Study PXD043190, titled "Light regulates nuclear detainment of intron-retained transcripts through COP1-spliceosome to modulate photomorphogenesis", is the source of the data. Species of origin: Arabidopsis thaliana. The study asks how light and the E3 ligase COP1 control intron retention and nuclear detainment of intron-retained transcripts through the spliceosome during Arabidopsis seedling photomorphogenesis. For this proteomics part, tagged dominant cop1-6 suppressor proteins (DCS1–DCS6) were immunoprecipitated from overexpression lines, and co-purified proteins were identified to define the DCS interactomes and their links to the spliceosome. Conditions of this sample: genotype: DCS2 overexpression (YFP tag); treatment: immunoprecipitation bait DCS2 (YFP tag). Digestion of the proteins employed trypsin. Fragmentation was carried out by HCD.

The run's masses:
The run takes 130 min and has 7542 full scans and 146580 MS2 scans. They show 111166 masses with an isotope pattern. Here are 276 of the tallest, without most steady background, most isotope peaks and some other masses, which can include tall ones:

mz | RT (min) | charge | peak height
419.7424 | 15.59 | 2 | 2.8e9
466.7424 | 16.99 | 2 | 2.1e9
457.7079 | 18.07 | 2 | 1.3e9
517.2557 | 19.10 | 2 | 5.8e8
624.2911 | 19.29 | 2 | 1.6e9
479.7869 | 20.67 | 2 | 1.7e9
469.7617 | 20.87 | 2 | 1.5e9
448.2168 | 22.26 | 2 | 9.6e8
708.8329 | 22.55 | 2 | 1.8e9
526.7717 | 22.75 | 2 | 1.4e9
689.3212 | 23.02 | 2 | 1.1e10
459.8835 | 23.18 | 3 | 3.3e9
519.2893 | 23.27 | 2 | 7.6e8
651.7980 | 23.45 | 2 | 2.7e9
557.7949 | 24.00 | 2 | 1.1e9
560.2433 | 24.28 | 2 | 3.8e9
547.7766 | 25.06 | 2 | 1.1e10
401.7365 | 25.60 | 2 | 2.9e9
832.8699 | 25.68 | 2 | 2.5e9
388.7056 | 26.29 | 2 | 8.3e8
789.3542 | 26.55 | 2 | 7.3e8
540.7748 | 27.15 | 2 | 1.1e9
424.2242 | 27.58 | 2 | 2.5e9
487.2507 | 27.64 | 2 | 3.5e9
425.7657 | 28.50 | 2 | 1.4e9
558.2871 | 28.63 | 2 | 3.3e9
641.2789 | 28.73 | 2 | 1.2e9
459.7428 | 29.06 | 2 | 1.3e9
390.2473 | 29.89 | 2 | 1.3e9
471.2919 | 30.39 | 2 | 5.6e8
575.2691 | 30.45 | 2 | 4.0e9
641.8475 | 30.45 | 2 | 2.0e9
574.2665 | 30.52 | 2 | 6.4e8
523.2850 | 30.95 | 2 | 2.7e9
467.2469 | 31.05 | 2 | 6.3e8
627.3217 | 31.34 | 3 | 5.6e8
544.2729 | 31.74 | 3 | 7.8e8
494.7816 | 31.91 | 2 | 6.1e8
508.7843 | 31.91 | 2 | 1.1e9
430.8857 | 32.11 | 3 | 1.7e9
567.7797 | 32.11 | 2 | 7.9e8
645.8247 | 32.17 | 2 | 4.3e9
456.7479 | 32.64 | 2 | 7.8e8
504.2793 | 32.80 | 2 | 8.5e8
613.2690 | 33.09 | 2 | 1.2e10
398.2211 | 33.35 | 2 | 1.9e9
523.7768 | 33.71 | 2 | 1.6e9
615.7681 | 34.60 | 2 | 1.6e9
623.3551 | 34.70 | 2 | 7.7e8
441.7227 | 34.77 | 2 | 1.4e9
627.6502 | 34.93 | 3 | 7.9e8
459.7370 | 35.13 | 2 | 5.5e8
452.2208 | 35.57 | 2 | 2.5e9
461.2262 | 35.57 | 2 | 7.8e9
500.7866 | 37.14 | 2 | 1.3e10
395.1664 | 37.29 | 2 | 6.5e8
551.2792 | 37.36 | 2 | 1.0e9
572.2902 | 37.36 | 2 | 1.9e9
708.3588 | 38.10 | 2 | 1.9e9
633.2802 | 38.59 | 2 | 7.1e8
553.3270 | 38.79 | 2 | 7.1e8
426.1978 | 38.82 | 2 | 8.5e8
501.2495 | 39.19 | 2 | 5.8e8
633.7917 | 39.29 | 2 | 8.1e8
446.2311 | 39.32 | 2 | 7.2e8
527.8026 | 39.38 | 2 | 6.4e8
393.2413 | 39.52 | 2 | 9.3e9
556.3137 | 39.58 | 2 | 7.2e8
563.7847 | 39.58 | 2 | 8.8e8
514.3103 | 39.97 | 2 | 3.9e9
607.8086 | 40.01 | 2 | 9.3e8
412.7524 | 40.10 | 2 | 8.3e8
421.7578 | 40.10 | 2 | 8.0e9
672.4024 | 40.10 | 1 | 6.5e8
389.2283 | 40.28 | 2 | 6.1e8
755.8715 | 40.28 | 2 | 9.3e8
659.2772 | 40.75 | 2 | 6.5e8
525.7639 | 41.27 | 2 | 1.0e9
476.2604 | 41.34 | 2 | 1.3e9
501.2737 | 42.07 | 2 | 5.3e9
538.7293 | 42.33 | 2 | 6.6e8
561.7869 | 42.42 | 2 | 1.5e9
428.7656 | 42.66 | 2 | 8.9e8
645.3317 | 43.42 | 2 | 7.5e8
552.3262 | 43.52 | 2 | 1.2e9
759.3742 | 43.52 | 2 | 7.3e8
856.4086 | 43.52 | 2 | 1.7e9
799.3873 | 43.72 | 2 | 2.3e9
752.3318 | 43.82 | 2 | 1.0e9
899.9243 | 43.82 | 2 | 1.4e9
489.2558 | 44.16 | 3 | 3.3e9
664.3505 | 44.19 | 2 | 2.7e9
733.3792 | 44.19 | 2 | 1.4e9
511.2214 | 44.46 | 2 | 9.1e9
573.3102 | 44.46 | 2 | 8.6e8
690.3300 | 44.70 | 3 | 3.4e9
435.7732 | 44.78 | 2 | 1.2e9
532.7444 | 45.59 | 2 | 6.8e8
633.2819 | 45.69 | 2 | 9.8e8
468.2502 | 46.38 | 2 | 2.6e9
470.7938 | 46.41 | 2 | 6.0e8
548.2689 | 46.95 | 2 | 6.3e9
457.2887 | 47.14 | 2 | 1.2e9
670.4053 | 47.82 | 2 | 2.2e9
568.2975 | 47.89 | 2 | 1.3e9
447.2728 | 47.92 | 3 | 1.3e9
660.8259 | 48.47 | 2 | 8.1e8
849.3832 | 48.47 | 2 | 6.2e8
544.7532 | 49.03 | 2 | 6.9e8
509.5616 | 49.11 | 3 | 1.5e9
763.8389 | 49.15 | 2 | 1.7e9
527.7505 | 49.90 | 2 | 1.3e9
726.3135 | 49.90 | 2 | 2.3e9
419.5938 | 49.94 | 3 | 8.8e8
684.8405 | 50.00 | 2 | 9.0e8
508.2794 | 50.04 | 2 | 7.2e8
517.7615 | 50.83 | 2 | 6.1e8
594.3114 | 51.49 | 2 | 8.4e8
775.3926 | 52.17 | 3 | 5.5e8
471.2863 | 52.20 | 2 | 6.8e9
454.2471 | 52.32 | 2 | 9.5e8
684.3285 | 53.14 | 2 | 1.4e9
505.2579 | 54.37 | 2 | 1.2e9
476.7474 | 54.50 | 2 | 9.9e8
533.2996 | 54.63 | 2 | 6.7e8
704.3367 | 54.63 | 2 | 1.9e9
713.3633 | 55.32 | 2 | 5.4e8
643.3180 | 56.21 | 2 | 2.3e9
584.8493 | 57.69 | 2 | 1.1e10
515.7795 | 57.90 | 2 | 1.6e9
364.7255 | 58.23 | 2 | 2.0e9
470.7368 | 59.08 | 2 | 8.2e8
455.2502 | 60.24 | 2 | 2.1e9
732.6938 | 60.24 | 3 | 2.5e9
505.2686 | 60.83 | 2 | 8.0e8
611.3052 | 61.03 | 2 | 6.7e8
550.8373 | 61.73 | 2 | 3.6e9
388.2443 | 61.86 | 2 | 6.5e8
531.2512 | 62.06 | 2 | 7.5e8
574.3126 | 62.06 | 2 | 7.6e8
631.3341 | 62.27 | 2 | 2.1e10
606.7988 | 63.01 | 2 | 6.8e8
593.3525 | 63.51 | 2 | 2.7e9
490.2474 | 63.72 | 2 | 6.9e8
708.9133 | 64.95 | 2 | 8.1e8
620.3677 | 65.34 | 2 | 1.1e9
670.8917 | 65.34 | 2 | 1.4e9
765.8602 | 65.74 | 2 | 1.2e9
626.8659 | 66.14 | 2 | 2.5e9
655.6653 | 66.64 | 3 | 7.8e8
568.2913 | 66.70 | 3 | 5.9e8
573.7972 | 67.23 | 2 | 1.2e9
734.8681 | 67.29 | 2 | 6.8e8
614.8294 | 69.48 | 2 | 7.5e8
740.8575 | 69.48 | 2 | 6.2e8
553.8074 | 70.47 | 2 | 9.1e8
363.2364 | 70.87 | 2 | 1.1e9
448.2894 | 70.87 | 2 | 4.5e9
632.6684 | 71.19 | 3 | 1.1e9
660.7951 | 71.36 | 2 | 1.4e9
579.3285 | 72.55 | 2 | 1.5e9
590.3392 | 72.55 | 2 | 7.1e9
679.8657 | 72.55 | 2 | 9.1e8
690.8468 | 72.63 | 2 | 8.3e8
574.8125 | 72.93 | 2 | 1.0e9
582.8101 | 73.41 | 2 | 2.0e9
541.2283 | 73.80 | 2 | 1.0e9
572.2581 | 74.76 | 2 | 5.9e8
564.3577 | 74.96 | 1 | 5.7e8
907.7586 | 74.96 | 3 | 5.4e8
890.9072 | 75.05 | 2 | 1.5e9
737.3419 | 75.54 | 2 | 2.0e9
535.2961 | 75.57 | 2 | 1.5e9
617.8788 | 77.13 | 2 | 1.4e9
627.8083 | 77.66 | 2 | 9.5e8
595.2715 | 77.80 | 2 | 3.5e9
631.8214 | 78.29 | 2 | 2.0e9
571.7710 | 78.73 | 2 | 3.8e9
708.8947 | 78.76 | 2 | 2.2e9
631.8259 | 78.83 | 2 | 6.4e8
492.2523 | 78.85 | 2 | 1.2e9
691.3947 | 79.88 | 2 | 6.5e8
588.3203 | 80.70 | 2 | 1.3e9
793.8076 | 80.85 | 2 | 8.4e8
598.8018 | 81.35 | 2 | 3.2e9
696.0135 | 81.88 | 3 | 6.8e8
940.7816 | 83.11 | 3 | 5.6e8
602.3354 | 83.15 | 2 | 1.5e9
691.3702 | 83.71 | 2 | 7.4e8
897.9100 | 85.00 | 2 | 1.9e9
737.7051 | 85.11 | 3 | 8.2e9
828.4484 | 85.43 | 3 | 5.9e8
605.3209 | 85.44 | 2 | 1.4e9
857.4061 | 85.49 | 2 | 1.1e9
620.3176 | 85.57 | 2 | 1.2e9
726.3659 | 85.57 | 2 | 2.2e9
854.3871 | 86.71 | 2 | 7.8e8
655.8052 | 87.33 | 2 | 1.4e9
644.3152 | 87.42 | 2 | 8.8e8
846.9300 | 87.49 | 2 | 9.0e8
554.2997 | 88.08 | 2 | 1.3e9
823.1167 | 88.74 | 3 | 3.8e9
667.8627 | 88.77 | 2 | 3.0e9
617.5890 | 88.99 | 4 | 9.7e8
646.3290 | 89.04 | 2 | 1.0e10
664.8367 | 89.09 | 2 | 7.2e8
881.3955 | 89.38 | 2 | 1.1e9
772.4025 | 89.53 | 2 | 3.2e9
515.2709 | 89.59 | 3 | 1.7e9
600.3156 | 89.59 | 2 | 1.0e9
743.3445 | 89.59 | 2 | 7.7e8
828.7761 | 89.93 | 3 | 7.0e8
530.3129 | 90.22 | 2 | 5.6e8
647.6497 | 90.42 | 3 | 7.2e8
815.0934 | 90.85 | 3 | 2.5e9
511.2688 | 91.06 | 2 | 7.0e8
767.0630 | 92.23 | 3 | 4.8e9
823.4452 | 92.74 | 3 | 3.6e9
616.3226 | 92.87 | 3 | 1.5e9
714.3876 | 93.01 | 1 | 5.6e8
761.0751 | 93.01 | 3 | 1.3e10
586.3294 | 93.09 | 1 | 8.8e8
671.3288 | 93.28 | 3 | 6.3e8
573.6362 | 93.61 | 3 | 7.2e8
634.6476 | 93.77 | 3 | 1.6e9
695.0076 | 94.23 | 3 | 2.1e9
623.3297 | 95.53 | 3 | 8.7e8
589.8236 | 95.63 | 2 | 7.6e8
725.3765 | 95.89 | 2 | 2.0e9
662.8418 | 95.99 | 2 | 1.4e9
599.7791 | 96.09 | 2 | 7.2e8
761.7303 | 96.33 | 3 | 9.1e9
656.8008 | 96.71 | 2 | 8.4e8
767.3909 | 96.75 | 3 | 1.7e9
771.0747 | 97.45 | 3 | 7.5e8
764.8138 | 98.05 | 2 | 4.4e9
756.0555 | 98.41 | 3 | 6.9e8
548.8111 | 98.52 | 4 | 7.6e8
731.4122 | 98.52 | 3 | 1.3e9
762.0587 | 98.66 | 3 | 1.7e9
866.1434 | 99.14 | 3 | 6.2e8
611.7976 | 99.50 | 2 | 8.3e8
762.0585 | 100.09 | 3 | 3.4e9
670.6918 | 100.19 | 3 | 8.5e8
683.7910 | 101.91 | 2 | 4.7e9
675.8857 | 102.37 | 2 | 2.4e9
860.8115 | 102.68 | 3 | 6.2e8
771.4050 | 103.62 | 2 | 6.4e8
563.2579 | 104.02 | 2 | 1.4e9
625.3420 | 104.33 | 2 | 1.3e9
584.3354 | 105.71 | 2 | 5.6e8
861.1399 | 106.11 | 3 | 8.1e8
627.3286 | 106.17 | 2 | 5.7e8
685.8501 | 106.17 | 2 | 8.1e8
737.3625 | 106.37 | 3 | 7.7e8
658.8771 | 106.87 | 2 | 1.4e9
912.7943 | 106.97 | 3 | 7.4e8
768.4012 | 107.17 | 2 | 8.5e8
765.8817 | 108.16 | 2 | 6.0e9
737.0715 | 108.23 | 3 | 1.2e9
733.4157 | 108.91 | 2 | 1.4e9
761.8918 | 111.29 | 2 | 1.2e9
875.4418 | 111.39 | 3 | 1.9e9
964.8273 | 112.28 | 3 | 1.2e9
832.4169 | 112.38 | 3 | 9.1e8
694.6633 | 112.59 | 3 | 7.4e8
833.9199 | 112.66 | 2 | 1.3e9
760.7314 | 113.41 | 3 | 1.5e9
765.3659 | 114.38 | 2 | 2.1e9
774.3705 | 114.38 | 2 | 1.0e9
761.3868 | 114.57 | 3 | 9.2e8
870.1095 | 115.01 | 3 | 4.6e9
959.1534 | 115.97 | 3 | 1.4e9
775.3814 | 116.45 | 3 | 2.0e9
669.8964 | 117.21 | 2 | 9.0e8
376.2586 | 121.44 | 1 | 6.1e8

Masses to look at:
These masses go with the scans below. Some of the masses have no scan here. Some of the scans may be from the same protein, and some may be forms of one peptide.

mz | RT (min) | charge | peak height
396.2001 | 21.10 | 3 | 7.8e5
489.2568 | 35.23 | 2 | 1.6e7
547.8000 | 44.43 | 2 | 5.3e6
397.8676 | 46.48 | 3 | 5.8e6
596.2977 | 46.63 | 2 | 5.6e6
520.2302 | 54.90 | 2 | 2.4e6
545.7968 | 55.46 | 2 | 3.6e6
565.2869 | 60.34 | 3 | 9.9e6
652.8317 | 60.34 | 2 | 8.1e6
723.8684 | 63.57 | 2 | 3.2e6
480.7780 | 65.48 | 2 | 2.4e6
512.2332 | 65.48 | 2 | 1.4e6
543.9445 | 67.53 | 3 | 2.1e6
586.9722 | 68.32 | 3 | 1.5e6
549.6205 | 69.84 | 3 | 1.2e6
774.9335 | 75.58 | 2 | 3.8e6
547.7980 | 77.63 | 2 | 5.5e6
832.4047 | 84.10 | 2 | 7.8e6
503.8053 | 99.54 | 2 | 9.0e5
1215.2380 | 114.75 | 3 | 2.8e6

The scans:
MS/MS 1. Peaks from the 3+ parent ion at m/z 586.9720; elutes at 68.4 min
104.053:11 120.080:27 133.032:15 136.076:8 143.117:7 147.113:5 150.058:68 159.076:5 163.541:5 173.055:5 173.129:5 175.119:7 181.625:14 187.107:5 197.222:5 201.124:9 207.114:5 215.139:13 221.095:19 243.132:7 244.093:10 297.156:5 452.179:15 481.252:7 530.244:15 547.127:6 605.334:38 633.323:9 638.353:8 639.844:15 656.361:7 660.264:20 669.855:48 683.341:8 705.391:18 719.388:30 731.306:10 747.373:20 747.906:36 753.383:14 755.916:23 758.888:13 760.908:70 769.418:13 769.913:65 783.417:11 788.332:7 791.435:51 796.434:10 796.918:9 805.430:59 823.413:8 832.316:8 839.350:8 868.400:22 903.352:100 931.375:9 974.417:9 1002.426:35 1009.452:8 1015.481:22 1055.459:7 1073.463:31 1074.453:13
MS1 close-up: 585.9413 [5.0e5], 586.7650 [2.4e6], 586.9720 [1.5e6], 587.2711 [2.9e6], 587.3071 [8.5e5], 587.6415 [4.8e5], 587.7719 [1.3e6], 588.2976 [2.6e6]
Peak assignments:
m/z 104.053: Imm-M
m/z 150.058: y1+
m/z 215.139: a2+
m/z 221.095: y2+
m/z 243.132: b2+
m/z 605.334: b10++
m/z 669.855: b11++
m/z 719.388: b12++
m/z 758.888: y13++
m/z 760.908: b13-H2O++
m/z 769.913: b13++
m/z 796.434: b14-H2O++
m/z 796.918: b14-NH3++
m/z 805.430: b14++
m/z 823.413: y14++
Proposed peptides:
  LESLRPIREDEVTAM | 99%
Protein: Cytochrome P450 98A3 (CYP98A3, O22203)

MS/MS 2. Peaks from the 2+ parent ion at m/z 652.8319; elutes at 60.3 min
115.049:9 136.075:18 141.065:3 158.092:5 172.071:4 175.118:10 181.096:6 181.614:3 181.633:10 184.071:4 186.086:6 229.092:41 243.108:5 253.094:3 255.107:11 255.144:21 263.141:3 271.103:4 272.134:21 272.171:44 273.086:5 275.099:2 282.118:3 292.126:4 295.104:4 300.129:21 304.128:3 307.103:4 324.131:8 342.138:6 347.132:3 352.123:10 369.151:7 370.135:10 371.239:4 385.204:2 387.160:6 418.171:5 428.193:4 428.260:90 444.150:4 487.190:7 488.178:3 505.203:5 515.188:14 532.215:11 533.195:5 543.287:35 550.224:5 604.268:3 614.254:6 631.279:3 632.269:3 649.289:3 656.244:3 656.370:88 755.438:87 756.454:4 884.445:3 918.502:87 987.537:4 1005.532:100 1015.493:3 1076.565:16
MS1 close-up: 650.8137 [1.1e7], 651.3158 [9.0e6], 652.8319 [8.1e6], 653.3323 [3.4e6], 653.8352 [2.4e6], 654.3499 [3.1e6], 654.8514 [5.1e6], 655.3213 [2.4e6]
Peak assignments:
m/z 115.049: b2+
m/z 136.075: Imm-Y
m/z 158.092: y1-NH3+
m/z 172.071: GN internal
m/z 175.118: y1+
m/z 186.086: NA internal
m/z 229.092: b3+
m/z 243.108: GNA internal
m/z 255.144: y2-NH3+
m/z 272.134: a4+
m/z 272.171: y2+
m/z 282.118: b4-H2O+
m/z 300.129: b4+
m/z 369.151: b5-H2O+
m/z 370.135: b5-NH3+
m/z 371.239: y3+
m/z 385.204: VLDG internal
m/z 387.160: b5+
m/z 428.260: y4+
m/z 532.215: b6-H2O+
m/z 533.195: b6-NH3+
m/z 543.287: y5+
m/z 550.224: b6+
m/z 631.279: b7-H2O+
m/z 632.269: b7-NH3+
m/z 649.289: b7+
m/z 656.370: y6+
m/z 755.438: y7+
m/z 918.502: y8+
m/z 1005.532: y9+
m/z 1076.565: y10+
Proposed peptides:
  GGNASYVLDGVPR | 99%
Protein: 3-phosphoshikimate 1-carboxyvinyltransferase, chloroplastic (At2g45300, P05466)

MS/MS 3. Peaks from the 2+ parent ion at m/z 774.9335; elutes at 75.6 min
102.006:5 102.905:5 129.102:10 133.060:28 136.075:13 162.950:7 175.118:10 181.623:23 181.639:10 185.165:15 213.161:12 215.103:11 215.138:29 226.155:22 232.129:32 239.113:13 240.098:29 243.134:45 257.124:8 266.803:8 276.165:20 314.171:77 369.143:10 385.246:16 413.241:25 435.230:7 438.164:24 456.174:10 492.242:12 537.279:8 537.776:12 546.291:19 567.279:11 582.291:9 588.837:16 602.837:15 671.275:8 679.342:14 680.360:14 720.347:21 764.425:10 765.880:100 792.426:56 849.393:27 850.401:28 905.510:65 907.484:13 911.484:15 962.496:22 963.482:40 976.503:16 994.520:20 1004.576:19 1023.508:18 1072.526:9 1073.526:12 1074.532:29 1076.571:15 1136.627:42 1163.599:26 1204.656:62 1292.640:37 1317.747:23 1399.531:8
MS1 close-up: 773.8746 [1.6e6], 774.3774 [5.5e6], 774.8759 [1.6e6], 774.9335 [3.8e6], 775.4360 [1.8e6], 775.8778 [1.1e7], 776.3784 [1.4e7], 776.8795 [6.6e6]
Peak assignments:
m/z 133.060: y1+
m/z 215.103: y2-NH3+
m/z 215.138: a2+
m/z 232.129: y2+
m/z 243.134: b2+
m/z 314.171: b3+
m/z 385.246: a4+
m/z 413.241: b4+
m/z 537.279: b11-H2O++
m/z 537.776: b11-NH3++
m/z 546.291: b11++
m/z 567.279: PGDSPI internal
m/z 582.291: PKPGDS internal
m/z 602.837: b12++
m/z 907.484: b9+
m/z 911.484: y9+
m/z 976.503: b10-H2O+
m/z 994.520: b10+
m/z 1136.627: y11+
m/z 1204.656: b12+
m/z 1317.747: b13+
Proposed peptides:
  LEAVPKPGDSPIIVN | 99%
Protein: MICOS complex subunit MIC60, mitochondrial (MIC60, Q9ASV5)

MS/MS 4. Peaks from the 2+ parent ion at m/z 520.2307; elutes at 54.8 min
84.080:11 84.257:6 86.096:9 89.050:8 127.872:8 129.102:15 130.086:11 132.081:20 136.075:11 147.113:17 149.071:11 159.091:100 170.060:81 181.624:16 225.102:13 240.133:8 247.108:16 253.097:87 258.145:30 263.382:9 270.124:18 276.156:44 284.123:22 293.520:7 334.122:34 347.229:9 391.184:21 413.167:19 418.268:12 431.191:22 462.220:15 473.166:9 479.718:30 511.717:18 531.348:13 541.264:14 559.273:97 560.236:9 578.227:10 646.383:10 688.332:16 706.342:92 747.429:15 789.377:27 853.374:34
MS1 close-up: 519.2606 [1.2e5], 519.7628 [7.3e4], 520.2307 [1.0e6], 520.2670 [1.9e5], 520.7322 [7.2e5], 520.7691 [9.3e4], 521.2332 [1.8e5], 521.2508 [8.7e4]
Peak assignments:
m/z 84.080: Imm-K-NH3
m/z 129.102: y1-H2O+
m/z 130.086: y1-NH3+
m/z 147.113: y1+
m/z 159.091: Imm-W
m/z 258.145: y2-H2O+
m/z 270.124: b2-CH4SO+
m/z 276.156: y2+
m/z 284.123: PAD internal
m/z 334.122: b2+
m/z 391.184: y3+
m/z 413.167: PADE internal
m/z 431.191: FPAD internal
m/z 462.220: y4+
m/z 511.717: precursor-NH3++
m/z 541.264: y5-H2O+
m/z 559.273: y5+
m/z 560.236: b4-H2O+
m/z 688.332: y6-H2O+
m/z 706.342: y6+
m/z 789.377: y7-CH4SO+
m/z 853.374: y7+
Proposed peptides:
  WM(ox)FPADEK | 99%
Protein: Cytochrome P450 98A3 (CYP98A3, O22203)

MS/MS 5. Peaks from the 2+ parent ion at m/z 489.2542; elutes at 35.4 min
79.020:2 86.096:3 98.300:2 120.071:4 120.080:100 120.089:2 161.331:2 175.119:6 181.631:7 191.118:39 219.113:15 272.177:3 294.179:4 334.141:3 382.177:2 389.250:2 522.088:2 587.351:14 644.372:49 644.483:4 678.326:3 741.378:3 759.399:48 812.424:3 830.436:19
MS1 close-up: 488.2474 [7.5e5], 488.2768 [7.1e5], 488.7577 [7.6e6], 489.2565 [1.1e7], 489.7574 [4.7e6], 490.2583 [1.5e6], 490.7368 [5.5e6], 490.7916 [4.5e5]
Peak assignments:
m/z 86.096: Imm-L/I
m/z 120.080: Imm-F
m/z 175.119: y1+
m/z 191.118: a2+
m/z 219.113: b2+
m/z 294.179: y5++
m/z 334.141: b3+
m/z 389.250: y3+
m/z 587.351: y5+
m/z 644.372: y6+
m/z 759.399: y7+
m/z 812.424: y8-H2O+
m/z 830.436: y8+
Proposed peptides:
  FADGPTTIR | 99%
Protein: 3-phosphoshikimate 1-carboxyvinyltransferase, chloroplastic (At2g45300, P05466)

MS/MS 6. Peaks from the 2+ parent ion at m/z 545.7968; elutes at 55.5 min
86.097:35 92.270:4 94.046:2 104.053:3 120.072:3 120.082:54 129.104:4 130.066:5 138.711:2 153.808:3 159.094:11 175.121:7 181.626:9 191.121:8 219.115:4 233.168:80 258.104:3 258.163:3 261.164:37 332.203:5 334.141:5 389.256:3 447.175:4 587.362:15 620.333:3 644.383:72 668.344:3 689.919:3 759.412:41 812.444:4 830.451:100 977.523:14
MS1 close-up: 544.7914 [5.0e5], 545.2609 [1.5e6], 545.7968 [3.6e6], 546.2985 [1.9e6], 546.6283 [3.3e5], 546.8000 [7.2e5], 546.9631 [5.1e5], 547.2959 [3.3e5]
Relative to scan 5, this peptide measures about 113.09 Da heavier. Shared peaks include scan 5's y1+, y3+, y5+, y6+, y7+ and y8+. Moved by the same mass: that scan's b2+ to 332.203 (b3+ here).
Peak assignments:
m/z 86.097: Imm-L/I
m/z 120.082: Imm-F
m/z 175.121: y1+
m/z 191.121: FA-CO internal
m/z 219.115: FA internal
m/z 233.168: a2+
m/z 261.164: b2+
m/z 332.203: b3+
m/z 389.256: y3+
m/z 587.362: y5+
m/z 644.383: y6+
m/z 759.412: y7+
m/z 812.444: y8-H2O+
m/z 830.451: y8+
m/z 977.523: y9+
Proposed peptides:
  LFADGPTTIR | 99%
Protein: 3-phosphoshikimate 1-carboxyvinyltransferase, chloroplastic (At2g45300, P05466)

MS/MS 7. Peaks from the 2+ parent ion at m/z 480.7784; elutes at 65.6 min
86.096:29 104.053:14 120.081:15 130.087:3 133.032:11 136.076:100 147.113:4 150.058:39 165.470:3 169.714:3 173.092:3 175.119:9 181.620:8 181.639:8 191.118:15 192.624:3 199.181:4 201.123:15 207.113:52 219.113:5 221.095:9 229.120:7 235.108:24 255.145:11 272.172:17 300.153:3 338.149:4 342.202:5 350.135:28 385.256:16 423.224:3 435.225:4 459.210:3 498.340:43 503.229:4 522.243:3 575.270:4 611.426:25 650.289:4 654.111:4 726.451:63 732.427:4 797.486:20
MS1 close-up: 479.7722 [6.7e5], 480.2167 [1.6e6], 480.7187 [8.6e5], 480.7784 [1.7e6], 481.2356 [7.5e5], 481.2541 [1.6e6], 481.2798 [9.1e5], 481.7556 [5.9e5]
Peak assignments:
m/z 86.096: Imm-L/I
m/z 136.076: Imm-Y
m/z 175.119: y1+
m/z 201.123: DI-CO internal
m/z 207.113: a2+
m/z 229.120: DI internal
m/z 235.108: b2+
m/z 255.145: y2-NH3+
m/z 272.172: y2+
m/z 300.153: ADI internal
m/z 342.202: DII internal
m/z 350.135: b3+
m/z 385.256: y3+
m/z 498.340: y4+
m/z 611.426: y5+
m/z 726.451: y6+
m/z 797.486: y7+
Proposed peptides:
  YADIIIPR | 99%
Protein: Uridine kinase (AT9943_LOCUS12204, A0A7G2EPP1) (or a close relative)

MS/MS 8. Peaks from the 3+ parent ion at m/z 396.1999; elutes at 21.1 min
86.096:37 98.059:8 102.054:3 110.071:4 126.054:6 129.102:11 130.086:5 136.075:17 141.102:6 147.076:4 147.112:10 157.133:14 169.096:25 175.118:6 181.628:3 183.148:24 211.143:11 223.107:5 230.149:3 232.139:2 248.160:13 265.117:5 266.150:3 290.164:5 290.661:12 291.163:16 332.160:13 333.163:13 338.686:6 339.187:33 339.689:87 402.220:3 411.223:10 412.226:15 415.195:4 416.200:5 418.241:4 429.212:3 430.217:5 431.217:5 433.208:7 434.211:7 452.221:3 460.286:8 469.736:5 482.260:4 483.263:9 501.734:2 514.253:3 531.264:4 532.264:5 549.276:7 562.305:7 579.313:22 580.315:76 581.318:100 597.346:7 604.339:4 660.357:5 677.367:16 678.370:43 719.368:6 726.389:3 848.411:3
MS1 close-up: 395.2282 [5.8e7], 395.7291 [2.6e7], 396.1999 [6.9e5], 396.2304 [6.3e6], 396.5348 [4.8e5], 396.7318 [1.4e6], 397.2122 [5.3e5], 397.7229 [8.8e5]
Peak assignments:
m/z 86.096: Imm-L/I
m/z 102.054: Imm-E
m/z 110.071: Imm-H
m/z 157.133: a2+
m/z 175.118: y1+
m/z 290.661: y5-NH3++
m/z 332.160: b3+
m/z 460.286: y4+
m/z 469.736: y8-CH4SO++
m/z 501.734: y8++
m/z 549.276: y9-H2O++
m/z 580.315: y5-NH3+
m/z 597.346: y5+
m/z 726.389: y6+
Proposed peptides:
  AIM(ox)EEHTLAR | 98%
Protein: Cytochrome P450 98A3 (CYP98A3, O22203)

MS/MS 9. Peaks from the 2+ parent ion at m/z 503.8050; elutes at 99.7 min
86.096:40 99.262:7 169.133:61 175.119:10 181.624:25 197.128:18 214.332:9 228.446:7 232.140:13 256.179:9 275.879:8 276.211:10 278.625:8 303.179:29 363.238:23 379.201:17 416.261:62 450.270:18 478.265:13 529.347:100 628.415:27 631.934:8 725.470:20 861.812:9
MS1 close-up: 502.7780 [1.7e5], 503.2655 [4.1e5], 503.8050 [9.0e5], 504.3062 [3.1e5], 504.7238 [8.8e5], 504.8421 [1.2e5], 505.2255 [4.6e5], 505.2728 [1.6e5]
Peak assignments:
m/z 86.096: Imm-L/I
m/z 175.119: y1+
m/z 303.179: y2+
m/z 379.201: SYK internal
m/z 416.261: y3+
m/z 450.270: a4+
m/z 478.265: b4+
m/z 529.347: y4+
Proposed peptides:
  VSYKLIQR | 95%
Protein: Cytochrome P450 98A3 (CYP98A3, O22203)

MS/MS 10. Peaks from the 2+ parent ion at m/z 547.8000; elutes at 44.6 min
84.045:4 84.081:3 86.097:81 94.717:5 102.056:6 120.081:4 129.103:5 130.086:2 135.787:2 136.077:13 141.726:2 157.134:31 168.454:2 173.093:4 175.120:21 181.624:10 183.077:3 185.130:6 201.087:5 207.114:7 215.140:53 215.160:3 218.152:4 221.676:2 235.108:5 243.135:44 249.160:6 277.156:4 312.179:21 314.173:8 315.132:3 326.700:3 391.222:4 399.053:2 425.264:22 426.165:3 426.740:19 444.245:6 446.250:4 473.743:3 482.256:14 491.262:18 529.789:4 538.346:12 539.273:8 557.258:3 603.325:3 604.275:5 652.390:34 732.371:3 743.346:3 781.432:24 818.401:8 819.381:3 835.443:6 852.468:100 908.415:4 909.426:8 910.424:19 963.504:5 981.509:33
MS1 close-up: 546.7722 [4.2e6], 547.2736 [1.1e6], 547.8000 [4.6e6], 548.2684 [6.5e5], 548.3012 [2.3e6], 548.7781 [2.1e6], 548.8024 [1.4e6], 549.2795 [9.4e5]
Peak assignments:
m/z 84.045: Imm-E-H2O
m/z 86.097: Imm-L/I
m/z 102.056: Imm-E
m/z 173.093: EA-CO internal
m/z 175.120: y1+
m/z 183.077: EA-H2O internal
m/z 201.087: EA internal
m/z 215.140: a2+
m/z 243.135: b2+
m/z 312.179: y2+
m/z 314.173: b3+
m/z 315.132: AEN internal
m/z 326.700: y5++
m/z 391.222: y6++
m/z 425.264: y3+
m/z 426.740: y7++
m/z 482.256: y8-H2O++
m/z 491.262: y8++
m/z 538.346: y4+
m/z 557.258: b5+
m/z 652.390: y5+
m/z 781.432: y6+
m/z 835.443: y7-NH3+
m/z 852.468: y7+
m/z 963.504: y8-H2O+
m/z 981.509: y8+
Proposed peptides:
  IEAENLLHR | 99%
Protein: Isopentenyl-diphosphate Delta-isomerase I, chloroplastic (IPP1, Q38929)

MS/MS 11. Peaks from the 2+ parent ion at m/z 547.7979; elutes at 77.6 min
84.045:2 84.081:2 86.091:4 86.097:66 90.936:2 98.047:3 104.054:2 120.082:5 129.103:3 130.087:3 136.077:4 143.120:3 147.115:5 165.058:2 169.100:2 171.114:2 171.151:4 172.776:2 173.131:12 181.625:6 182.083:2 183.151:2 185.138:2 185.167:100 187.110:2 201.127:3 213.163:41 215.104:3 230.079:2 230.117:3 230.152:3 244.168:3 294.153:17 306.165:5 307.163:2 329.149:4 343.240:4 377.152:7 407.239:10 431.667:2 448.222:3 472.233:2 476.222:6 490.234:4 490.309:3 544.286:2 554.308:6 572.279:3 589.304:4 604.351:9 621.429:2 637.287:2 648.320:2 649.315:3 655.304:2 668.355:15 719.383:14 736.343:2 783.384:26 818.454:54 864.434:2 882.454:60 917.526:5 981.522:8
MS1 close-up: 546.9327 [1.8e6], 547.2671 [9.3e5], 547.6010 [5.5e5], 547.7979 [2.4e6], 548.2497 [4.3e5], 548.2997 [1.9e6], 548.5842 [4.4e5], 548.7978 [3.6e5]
Peak assignments:
m/z 84.081: Imm-K-NH3
m/z 86.097: Imm-L/I
m/z 104.054: Imm-M
m/z 120.082: Imm-F
m/z 129.103: y1-H2O+
m/z 130.087: y1-NH3+
m/z 147.115: y1+
m/z 185.167: a2+
m/z 187.110: VD-CO internal
m/z 213.163: b2+
m/z 215.104: VD internal
m/z 230.079: DN internal
m/z 230.152: y2-CH4SO+
m/z 294.153: y2+
m/z 329.149: VDN internal
m/z 343.240: y3-CH4SO+
m/z 377.152: DNF internal
m/z 407.239: y3+
m/z 476.222: VDNF internal
m/z 490.234: DNFL internal
m/z 490.309: y4-CH4SO+
m/z 554.308: y4+
m/z 604.351: y5-CH4SO+
m/z 668.355: y5+
m/z 719.383: y6-CH4SO+
m/z 783.384: y6+
m/z 818.454: y7-CH4SO+
m/z 864.434: y7-H2O+
m/z 882.454: y7+
m/z 917.526: y8-CH4SO+
m/z 981.522: y8+
Proposed peptides:
  LVVDNFLM(ox)K | 99%
Protein: Isopentenyl-diphosphate Delta-isomerase I, chloroplastic (IPP1, Q38929) (or a close relative)

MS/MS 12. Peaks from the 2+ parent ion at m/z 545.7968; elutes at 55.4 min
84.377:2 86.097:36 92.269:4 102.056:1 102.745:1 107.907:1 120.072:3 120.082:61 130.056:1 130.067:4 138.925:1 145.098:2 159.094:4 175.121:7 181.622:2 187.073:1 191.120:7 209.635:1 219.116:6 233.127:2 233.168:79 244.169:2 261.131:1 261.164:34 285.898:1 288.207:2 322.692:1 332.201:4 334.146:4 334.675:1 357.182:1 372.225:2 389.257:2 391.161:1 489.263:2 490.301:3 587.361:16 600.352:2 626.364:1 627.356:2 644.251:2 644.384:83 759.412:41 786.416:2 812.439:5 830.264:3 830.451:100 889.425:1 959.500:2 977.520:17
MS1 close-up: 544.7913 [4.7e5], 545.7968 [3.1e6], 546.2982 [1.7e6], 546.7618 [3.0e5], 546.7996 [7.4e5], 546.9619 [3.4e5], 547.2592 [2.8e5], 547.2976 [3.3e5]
Same precursor as scan 6 and at about the same time. The peaks in common include scan 6's b3+, y1+, y3+, y5+, y6+, y7+, y8+ and y9+.
Peak assignments:
m/z 86.097: Imm-L/I
m/z 120.082: Imm-F
m/z 175.121: y1+
m/z 187.073: AD internal
m/z 191.120: FA-CO internal
m/z 219.116: FA internal
m/z 233.168: a2+
m/z 261.164: b2+
m/z 288.207: y2+
m/z 322.692: y6++
m/z 332.201: b3+
m/z 334.146: FAD internal
m/z 357.182: GPTT internal
m/z 372.225: y3-NH3+
m/z 389.257: y3+
m/z 489.263: y9++
m/z 490.301: y4+
m/z 587.361: y5+
m/z 626.364: y6-H2O+
m/z 627.356: y6-NH3+
m/z 644.384: y6+
m/z 759.412: y7+
m/z 812.439: y8-H2O+
m/z 830.451: y8+
m/z 959.500: y9-H2O+
m/z 977.520: y9+
Proposed peptides:
  LFADGPTTIR | 99%
Protein: 3-phosphoshikimate 1-carboxyvinyltransferase, chloroplastic (At2g45300, P05466)

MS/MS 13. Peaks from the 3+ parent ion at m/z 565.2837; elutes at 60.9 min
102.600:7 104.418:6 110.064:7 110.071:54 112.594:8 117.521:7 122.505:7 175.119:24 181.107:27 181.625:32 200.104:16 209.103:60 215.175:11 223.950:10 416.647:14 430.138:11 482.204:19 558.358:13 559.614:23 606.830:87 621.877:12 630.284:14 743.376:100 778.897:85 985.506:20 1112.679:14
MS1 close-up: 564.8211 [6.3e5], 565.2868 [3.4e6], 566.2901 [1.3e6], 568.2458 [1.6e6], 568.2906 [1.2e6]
Peak assignments:
m/z 110.071: Imm-H
m/z 175.119: y1+
m/z 181.107: a2+
m/z 209.103: b2+
m/z 482.204: b5+
m/z 559.614: precursor-NH3+++
m/z 606.830: y10++
m/z 743.376: y13++
m/z 778.897: y14++
m/z 985.506: y8+
Proposed peptides:
  HASADARPWAELVDR | 90%
Protein: PRA1 family protein B6 (PRA1B6, Q9LYQ4)

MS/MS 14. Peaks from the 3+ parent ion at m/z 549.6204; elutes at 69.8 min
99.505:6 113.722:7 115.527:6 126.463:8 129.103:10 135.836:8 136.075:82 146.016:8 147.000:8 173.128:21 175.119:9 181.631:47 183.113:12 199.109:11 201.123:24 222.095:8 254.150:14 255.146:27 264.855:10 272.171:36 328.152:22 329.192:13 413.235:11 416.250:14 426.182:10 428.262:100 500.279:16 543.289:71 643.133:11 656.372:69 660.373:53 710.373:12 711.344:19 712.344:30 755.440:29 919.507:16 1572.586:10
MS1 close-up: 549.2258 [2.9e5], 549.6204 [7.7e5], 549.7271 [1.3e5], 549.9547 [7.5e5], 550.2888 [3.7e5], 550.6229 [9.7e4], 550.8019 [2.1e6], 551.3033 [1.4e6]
Compared with scan 2, this peptide measures about 342.19 Da heavier. The peaks in common include that scan's y1+, y2+, y4+, y5+, y6+ and y7+.
Peak assignments:
m/z 136.075: Imm-Y
m/z 173.128: a2+
m/z 175.119: y1+
m/z 183.113: b2-H2O+
m/z 201.123: b2+
m/z 254.150: b3-H2O+
m/z 255.146: y2-NH3+
m/z 272.171: y2+
m/z 428.262: y4+
m/z 543.289: y5+
m/z 656.372: y6+
m/z 711.344: b9-H2O+
m/z 755.440: y7+
Proposed peptides:
  VTAAGGNASYVLDGVPR | 90%
Protein: 3-phosphoshikimate 1-carboxyvinyltransferase, chloroplastic (At2g45300, P05466)

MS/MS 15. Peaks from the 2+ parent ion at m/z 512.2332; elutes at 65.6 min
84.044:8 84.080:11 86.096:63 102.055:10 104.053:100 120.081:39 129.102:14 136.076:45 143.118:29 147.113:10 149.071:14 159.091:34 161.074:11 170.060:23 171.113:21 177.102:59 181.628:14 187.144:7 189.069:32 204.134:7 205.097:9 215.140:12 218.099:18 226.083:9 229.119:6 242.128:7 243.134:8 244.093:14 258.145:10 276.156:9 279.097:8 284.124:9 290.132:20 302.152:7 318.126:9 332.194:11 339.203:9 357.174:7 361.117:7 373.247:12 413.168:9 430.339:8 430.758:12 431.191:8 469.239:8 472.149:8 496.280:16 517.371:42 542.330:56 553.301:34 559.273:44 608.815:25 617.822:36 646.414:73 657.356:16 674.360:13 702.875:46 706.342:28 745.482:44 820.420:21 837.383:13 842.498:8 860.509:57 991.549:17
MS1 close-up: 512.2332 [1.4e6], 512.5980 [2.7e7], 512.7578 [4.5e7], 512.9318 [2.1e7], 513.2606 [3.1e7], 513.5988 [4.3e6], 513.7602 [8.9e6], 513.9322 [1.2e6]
Against scan 4, the neutral mass is about 15.99 Da lighter. Shared peaks include that scan's y1+, y2+, y5+ and y6+. Shifted by that mass: that scan's b2+ to 318.126, y7+ to 837.383.
Peak assignments:
m/z 84.044: Imm-E-H2O
m/z 84.080: Imm-K-NH3
m/z 102.055: Imm-E
m/z 104.053: Imm-M
m/z 120.081: Imm-F
m/z 129.102: y1-H2O+
m/z 147.113: y1+
m/z 159.091: Imm-W
m/z 258.145: y2-H2O+
m/z 276.156: y2+
m/z 284.124: PAD internal
m/z 290.132: a2+
m/z 318.126: b2+
m/z 413.168: PADE internal
m/z 431.191: FPAD internal
m/z 559.273: y5+
m/z 706.342: y6+
m/z 837.383: y7+
Proposed peptides:
  WMFPADEK | 98%
Protein: Cytochrome P450 98A3 (CYP98A3, O22203)

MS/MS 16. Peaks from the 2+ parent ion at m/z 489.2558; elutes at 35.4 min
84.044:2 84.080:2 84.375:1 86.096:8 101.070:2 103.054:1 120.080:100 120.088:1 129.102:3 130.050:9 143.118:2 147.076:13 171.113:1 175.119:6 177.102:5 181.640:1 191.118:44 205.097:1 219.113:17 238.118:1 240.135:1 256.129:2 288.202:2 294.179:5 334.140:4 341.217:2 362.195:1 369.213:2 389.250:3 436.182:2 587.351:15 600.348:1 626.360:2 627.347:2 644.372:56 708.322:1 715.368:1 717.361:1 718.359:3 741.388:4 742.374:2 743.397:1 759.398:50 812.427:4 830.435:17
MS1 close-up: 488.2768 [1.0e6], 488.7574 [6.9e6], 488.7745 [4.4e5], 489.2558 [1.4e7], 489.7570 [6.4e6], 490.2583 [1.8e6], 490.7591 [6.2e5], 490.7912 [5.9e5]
The same precursor as scan 5 and at about the same time. The peaks in common include scan 5's b3+, y1+, y3+, y5+, y5++, y6+, y7+ and y8+.
Peak assignments:
m/z 86.096: Imm-L/I
m/z 120.080: Imm-F
m/z 175.119: y1+
m/z 191.118: a2+
m/z 219.113: b2+
m/z 238.118: GPT-H2O internal
m/z 256.129: GPT internal
m/z 288.202: y2+
m/z 294.179: y5++
m/z 334.140: b3+
m/z 389.250: y3+
m/z 587.351: y5+
m/z 626.360: y6-H2O+
m/z 627.347: y6-NH3+
m/z 644.372: y6+
m/z 741.388: y7-H2O+
m/z 742.374: y7-NH3+
m/z 759.398: y7+
m/z 812.427: y8-H2O+
m/z 830.435: y8+
Proposed peptides:
  FADGPTTIR | 99%
Protein: 3-phosphoshikimate 1-carboxyvinyltransferase, chloroplastic (At2g45300, P05466)

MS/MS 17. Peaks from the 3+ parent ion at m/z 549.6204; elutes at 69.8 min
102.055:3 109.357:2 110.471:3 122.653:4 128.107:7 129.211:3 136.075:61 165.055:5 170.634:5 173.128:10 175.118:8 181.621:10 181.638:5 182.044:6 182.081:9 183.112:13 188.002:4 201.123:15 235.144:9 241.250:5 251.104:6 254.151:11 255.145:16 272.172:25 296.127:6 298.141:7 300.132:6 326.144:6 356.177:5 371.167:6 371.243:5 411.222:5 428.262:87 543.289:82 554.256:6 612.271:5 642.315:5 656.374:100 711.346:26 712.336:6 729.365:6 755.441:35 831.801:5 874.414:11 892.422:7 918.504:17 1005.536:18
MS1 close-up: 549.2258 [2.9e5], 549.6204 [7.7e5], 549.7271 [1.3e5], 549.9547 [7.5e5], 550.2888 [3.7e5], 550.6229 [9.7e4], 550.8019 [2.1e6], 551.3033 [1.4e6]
Same precursor as scan 14 and at about the same time. Recurring here: that scan's b2+, y1+, y2+, y4+, y5+, y6+ and y7+.
Peak assignments:
m/z 136.075: Imm-Y
m/z 173.128: a2+
m/z 175.118: y1+
m/z 183.112: b2-H2O+
m/z 201.123: b2+
m/z 251.104: SY internal
m/z 254.151: b3-H2O+
m/z 255.145: y2-NH3+
m/z 272.172: y2+
m/z 300.132: AGGN internal
m/z 371.243: y3+
m/z 428.262: y4+
m/z 543.289: y5+
m/z 554.256: b7-NH3+
m/z 642.315: b8+
m/z 656.374: y6+
m/z 711.346: b9-H2O+
m/z 755.441: y7+
m/z 892.422: b10+
m/z 918.504: y8+
m/z 1005.536: y9+
Proposed peptides:
  VTAAGGNASYVLDGVPR | 99%
Protein: 3-phosphoshikimate 1-carboxyvinyltransferase, chloroplastic (At2g45300, P05466)

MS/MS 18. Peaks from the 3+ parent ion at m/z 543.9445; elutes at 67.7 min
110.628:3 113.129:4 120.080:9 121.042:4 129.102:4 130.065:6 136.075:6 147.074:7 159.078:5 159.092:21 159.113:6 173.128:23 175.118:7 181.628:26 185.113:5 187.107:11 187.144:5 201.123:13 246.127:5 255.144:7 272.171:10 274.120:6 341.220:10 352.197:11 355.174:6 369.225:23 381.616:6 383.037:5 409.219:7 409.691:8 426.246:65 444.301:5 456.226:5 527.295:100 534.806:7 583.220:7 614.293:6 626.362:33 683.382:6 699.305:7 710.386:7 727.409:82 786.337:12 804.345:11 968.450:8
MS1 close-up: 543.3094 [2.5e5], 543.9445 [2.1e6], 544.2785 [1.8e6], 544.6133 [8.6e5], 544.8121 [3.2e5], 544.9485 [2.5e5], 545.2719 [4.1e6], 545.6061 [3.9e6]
Peak assignments:
m/z 159.078: TG internal
m/z 159.092: Imm-W
m/z 159.113: a2+
m/z 173.128: VT-CO internal
m/z 175.118: y1+
m/z 185.113: y3++
m/z 187.107: b2+
m/z 201.123: VT internal
m/z 255.144: y2-NH3+
m/z 272.171: y2+
m/z 274.120: SW internal
m/z 352.197: y3-NH3+
m/z 355.174: b3-H2O+
m/z 369.225: y3+
m/z 409.219: y4-NH3+
m/z 426.246: y4+
m/z 456.226: b4-H2O+
m/z 527.295: y5+
m/z 626.362: y6+
m/z 699.305: b6-H2O+
m/z 710.386: y7-NH3+
m/z 727.409: y7+
m/z 786.337: b7-H2O+
m/z 804.345: b7+
Proposed peptides:
  VSWTENSVTVTGPPR | 99%
Protein: 3-phosphoshikimate 1-carboxyvinyltransferase, chloroplastic (At2g45300, P05466)

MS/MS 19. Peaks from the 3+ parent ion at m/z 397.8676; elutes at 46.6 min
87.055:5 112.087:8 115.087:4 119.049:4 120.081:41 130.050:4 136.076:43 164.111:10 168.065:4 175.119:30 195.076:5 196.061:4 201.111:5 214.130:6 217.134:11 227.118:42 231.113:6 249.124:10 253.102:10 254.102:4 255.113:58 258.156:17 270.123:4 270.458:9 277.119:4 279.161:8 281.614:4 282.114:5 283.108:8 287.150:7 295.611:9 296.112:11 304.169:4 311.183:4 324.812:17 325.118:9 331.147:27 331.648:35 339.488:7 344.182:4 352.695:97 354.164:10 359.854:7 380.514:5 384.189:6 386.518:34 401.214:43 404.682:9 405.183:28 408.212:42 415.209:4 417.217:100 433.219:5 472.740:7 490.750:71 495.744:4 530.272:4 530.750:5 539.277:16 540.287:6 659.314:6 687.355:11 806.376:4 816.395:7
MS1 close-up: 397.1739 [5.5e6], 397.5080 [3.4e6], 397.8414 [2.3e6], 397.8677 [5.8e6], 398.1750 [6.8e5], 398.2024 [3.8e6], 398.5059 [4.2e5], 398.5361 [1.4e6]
Peak assignments:
m/z 87.055: a1+
m/z 112.087: Imm-R-NH3
m/z 120.081: Imm-F
m/z 175.119: y1+
m/z 195.076: b2-NH3+
m/z 201.111: y3++
m/z 249.124: FE-CO internal
m/z 277.119: FE internal
m/z 279.161: y4++
m/z 344.182: y5-NH3++
m/z 352.695: y5++
m/z 359.854: y8+++
m/z 384.189: y3-NH3+
m/z 401.214: y3+
m/z 408.212: y6-H2O++
m/z 415.209: EFR-H2O internal
m/z 417.217: y6++
m/z 433.219: EFR internal
m/z 490.750: y7++
m/z 530.272: y8-H2O++
m/z 539.277: y8++
m/z 540.287: y4-NH3+
m/z 687.355: y5-NH3+
m/z 816.395: y6-NH3+
Proposed peptides:
  NPFEFRPER | 99%
Protein: Cytochrome P450 98A3 (CYP98A3, O22203)

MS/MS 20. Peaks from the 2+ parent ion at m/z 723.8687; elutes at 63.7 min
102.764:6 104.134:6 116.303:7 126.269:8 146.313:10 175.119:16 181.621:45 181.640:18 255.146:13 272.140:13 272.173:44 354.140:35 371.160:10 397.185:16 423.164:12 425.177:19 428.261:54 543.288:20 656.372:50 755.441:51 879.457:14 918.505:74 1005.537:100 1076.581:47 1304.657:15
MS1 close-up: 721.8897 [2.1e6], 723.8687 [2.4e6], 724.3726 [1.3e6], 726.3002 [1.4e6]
Against scan 2, this peptide measures about 142.07 Da heavier. Shared peaks include scan 2's y2+, y4+, y5+, y6+, y7+, y8+, y9+ and y10+.
Peak assignments:
m/z 175.119: y1+
m/z 255.146: y2-NH3+
m/z 272.173: y2+
m/z 354.140: b5-NH3+
m/z 425.177: b6-NH3+
m/z 428.261: y4+
m/z 543.288: y5+
m/z 656.372: y6+
m/z 755.441: y7+
m/z 918.505: y8+
m/z 1005.537: y9+
m/z 1076.581: y10+
m/z 1304.657: y13+
Proposed peptides:
  AAGGNASYVLDGVPR | 99%
Protein: 3-phosphoshikimate 1-carboxyvinyltransferase, chloroplastic (At2g45300, P05466)

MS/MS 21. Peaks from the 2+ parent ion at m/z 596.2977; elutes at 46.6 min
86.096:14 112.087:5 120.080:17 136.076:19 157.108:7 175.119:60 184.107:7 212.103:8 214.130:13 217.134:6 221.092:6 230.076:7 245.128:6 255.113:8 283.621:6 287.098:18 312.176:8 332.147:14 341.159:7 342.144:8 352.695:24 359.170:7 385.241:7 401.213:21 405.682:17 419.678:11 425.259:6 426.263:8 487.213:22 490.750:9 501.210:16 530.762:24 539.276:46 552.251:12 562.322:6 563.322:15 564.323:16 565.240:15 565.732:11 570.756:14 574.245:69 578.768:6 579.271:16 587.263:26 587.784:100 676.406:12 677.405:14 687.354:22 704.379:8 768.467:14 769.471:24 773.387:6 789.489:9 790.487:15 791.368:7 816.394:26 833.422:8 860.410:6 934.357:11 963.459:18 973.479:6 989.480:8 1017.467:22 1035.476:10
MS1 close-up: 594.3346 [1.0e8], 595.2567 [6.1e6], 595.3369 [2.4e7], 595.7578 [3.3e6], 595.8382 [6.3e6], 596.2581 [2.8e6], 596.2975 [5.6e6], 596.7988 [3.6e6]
The same neutral mass as scan 19, in a different charge state and at about the same time. Recurring here: that scan's y1+, y3+, y5++, y7++ and y8++.
Peak assignments:
m/z 112.087: Imm-R-NH3
m/z 120.080: Imm-F
m/z 157.108: y1-H2O+
m/z 175.119: y1+
m/z 184.107: a2+
m/z 212.103: b2+
m/z 217.134: PF-CO internal
m/z 245.128: PF internal
m/z 341.159: b3-H2O+
m/z 342.144: b3-NH3+
m/z 352.695: y5++
m/z 359.170: b3+
m/z 401.213: y3+
m/z 490.750: y7++
m/z 530.762: y8-NH3++
m/z 539.276: y8++
m/z 587.784: precursor-NH3++
m/z 687.354: y5-NH3+
m/z 704.379: y5+
m/z 816.394: y6-NH3+
m/z 833.422: y6+
m/z 963.459: y7-NH3+
m/z 989.480: a8+
m/z 1017.467: b8+
Proposed peptides:
  NPFEFRPER | 99%
Protein: Cytochrome P450 98A3 (CYP98A3, O22203)

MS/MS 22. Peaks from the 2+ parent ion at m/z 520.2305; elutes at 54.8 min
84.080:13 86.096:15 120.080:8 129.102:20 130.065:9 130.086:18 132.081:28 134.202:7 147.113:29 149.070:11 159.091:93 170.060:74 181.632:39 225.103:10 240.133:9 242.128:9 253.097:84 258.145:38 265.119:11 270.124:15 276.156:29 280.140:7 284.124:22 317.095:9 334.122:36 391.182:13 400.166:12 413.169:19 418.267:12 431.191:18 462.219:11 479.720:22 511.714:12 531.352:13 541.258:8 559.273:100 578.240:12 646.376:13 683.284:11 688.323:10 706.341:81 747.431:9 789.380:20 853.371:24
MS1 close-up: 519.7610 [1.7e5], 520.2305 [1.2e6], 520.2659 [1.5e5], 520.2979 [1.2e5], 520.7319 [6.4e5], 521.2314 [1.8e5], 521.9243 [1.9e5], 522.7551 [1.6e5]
Same precursor as scan 4 and at about the same time. Shared peaks include scan 4's b2+, y1+, y2+, y3+, y4+, y5+, y6+ and y7+.
Peak assignments:
m/z 84.080: Imm-K-NH3
m/z 120.080: Imm-F
m/z 129.102: y1-H2O+
m/z 130.086: y1-NH3+
m/z 147.113: y1+
m/z 159.091: Imm-W
m/z 258.145: y2-H2O+
m/z 270.124: b2-CH4SO+
m/z 276.156: y2+
m/z 280.140: y5++
m/z 284.124: PAD internal
m/z 334.122: b2+
m/z 391.182: y3+
m/z 413.169: PADE internal
m/z 431.191: FPAD internal
m/z 462.219: y4+
m/z 511.714: precursor-NH3++
m/z 541.258: y5-H2O+
m/z 559.273: y5+
m/z 578.240: b4+
m/z 706.341: y6+
m/z 789.380: y7-CH4SO+
m/z 853.371: y7+
Proposed peptides:
  WM(ox)FPADEK | 99%
Protein: Cytochrome P450 98A3 (CYP98A3, O22203)

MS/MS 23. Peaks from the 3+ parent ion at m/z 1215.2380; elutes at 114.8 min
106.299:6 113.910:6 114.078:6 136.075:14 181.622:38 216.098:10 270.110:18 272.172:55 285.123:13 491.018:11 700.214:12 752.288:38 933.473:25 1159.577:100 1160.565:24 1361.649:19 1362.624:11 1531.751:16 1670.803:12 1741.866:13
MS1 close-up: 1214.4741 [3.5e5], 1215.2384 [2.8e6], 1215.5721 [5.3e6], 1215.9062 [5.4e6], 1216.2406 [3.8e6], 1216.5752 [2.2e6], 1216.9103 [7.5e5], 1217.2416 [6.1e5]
Peak assignments: -
Proposed peptides: no confident match

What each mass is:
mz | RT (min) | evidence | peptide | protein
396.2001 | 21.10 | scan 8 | AIM(ox)EEHTLAR | CYP98A3
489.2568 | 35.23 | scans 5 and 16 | FADGPTTIR | At2g45300
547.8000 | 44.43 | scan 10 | IEAENLLHR | IPP1
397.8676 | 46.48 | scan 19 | NPFEFRPER | CYP98A3
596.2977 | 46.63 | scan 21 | NPFEFRPER | CYP98A3
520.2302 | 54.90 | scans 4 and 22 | WM(ox)FPADEK | CYP98A3
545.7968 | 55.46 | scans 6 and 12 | LFADGPTTIR | At2g45300
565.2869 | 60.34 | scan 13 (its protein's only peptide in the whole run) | HASADARPWAELVDR | PRA1B6 (rests on one peptide)
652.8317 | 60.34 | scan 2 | GGNASYVLDGVPR | At2g45300
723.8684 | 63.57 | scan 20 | AAGGNASYVLDGVPR | At2g45300
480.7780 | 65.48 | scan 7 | YADIIIPR | Uridine kinase (A0A7G2EPP1) (or a close relative)
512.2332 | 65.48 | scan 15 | WMFPADEK | CYP98A3
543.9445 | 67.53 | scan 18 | VSWTENSVTVTGPPR | At2g45300
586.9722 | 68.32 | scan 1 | LESLRPIREDEVTAM | CYP98A3
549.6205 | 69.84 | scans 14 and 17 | VTAAGGNASYVLDGVPR | At2g45300
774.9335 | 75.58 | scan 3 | LEAVPKPGDSPIIVN | MIC60
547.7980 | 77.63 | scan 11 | LVVDNFLM(ox)K | IPP1 (or a close relative)
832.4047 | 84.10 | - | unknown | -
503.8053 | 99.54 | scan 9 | VSYKLIQR | CYP98A3
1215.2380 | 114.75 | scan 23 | unknown | -

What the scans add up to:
- Scans 1, 4, 8, 9, 15, 19, 21 and 22: 5 peptides of Cytochrome P450 98A3 (CYP98A3, O22203). These scans cover residues 15-22, 136-150, 230-237, 252-261 and 405-413 of its 508 residues.
- Scans 2, 5, 6, 12, 14, 16, 17, 18 and 20: 6 peptides of 3-phosphoshikimate 1-carboxyvinyltransferase, chloroplastic (At2g45300, P05466). These scans cover residues 187-203, 373-387 and 417-426 of its 520 residues.
- Scans 10 and 11: 2 peptides of Isopentenyl-diphosphate Delta-isomerase I, chloroplastic (IPP1, Q38929). These scans cover residues 104-112 and 261-269 of its 291 residues. 1 of the peptides could also come from a close relative.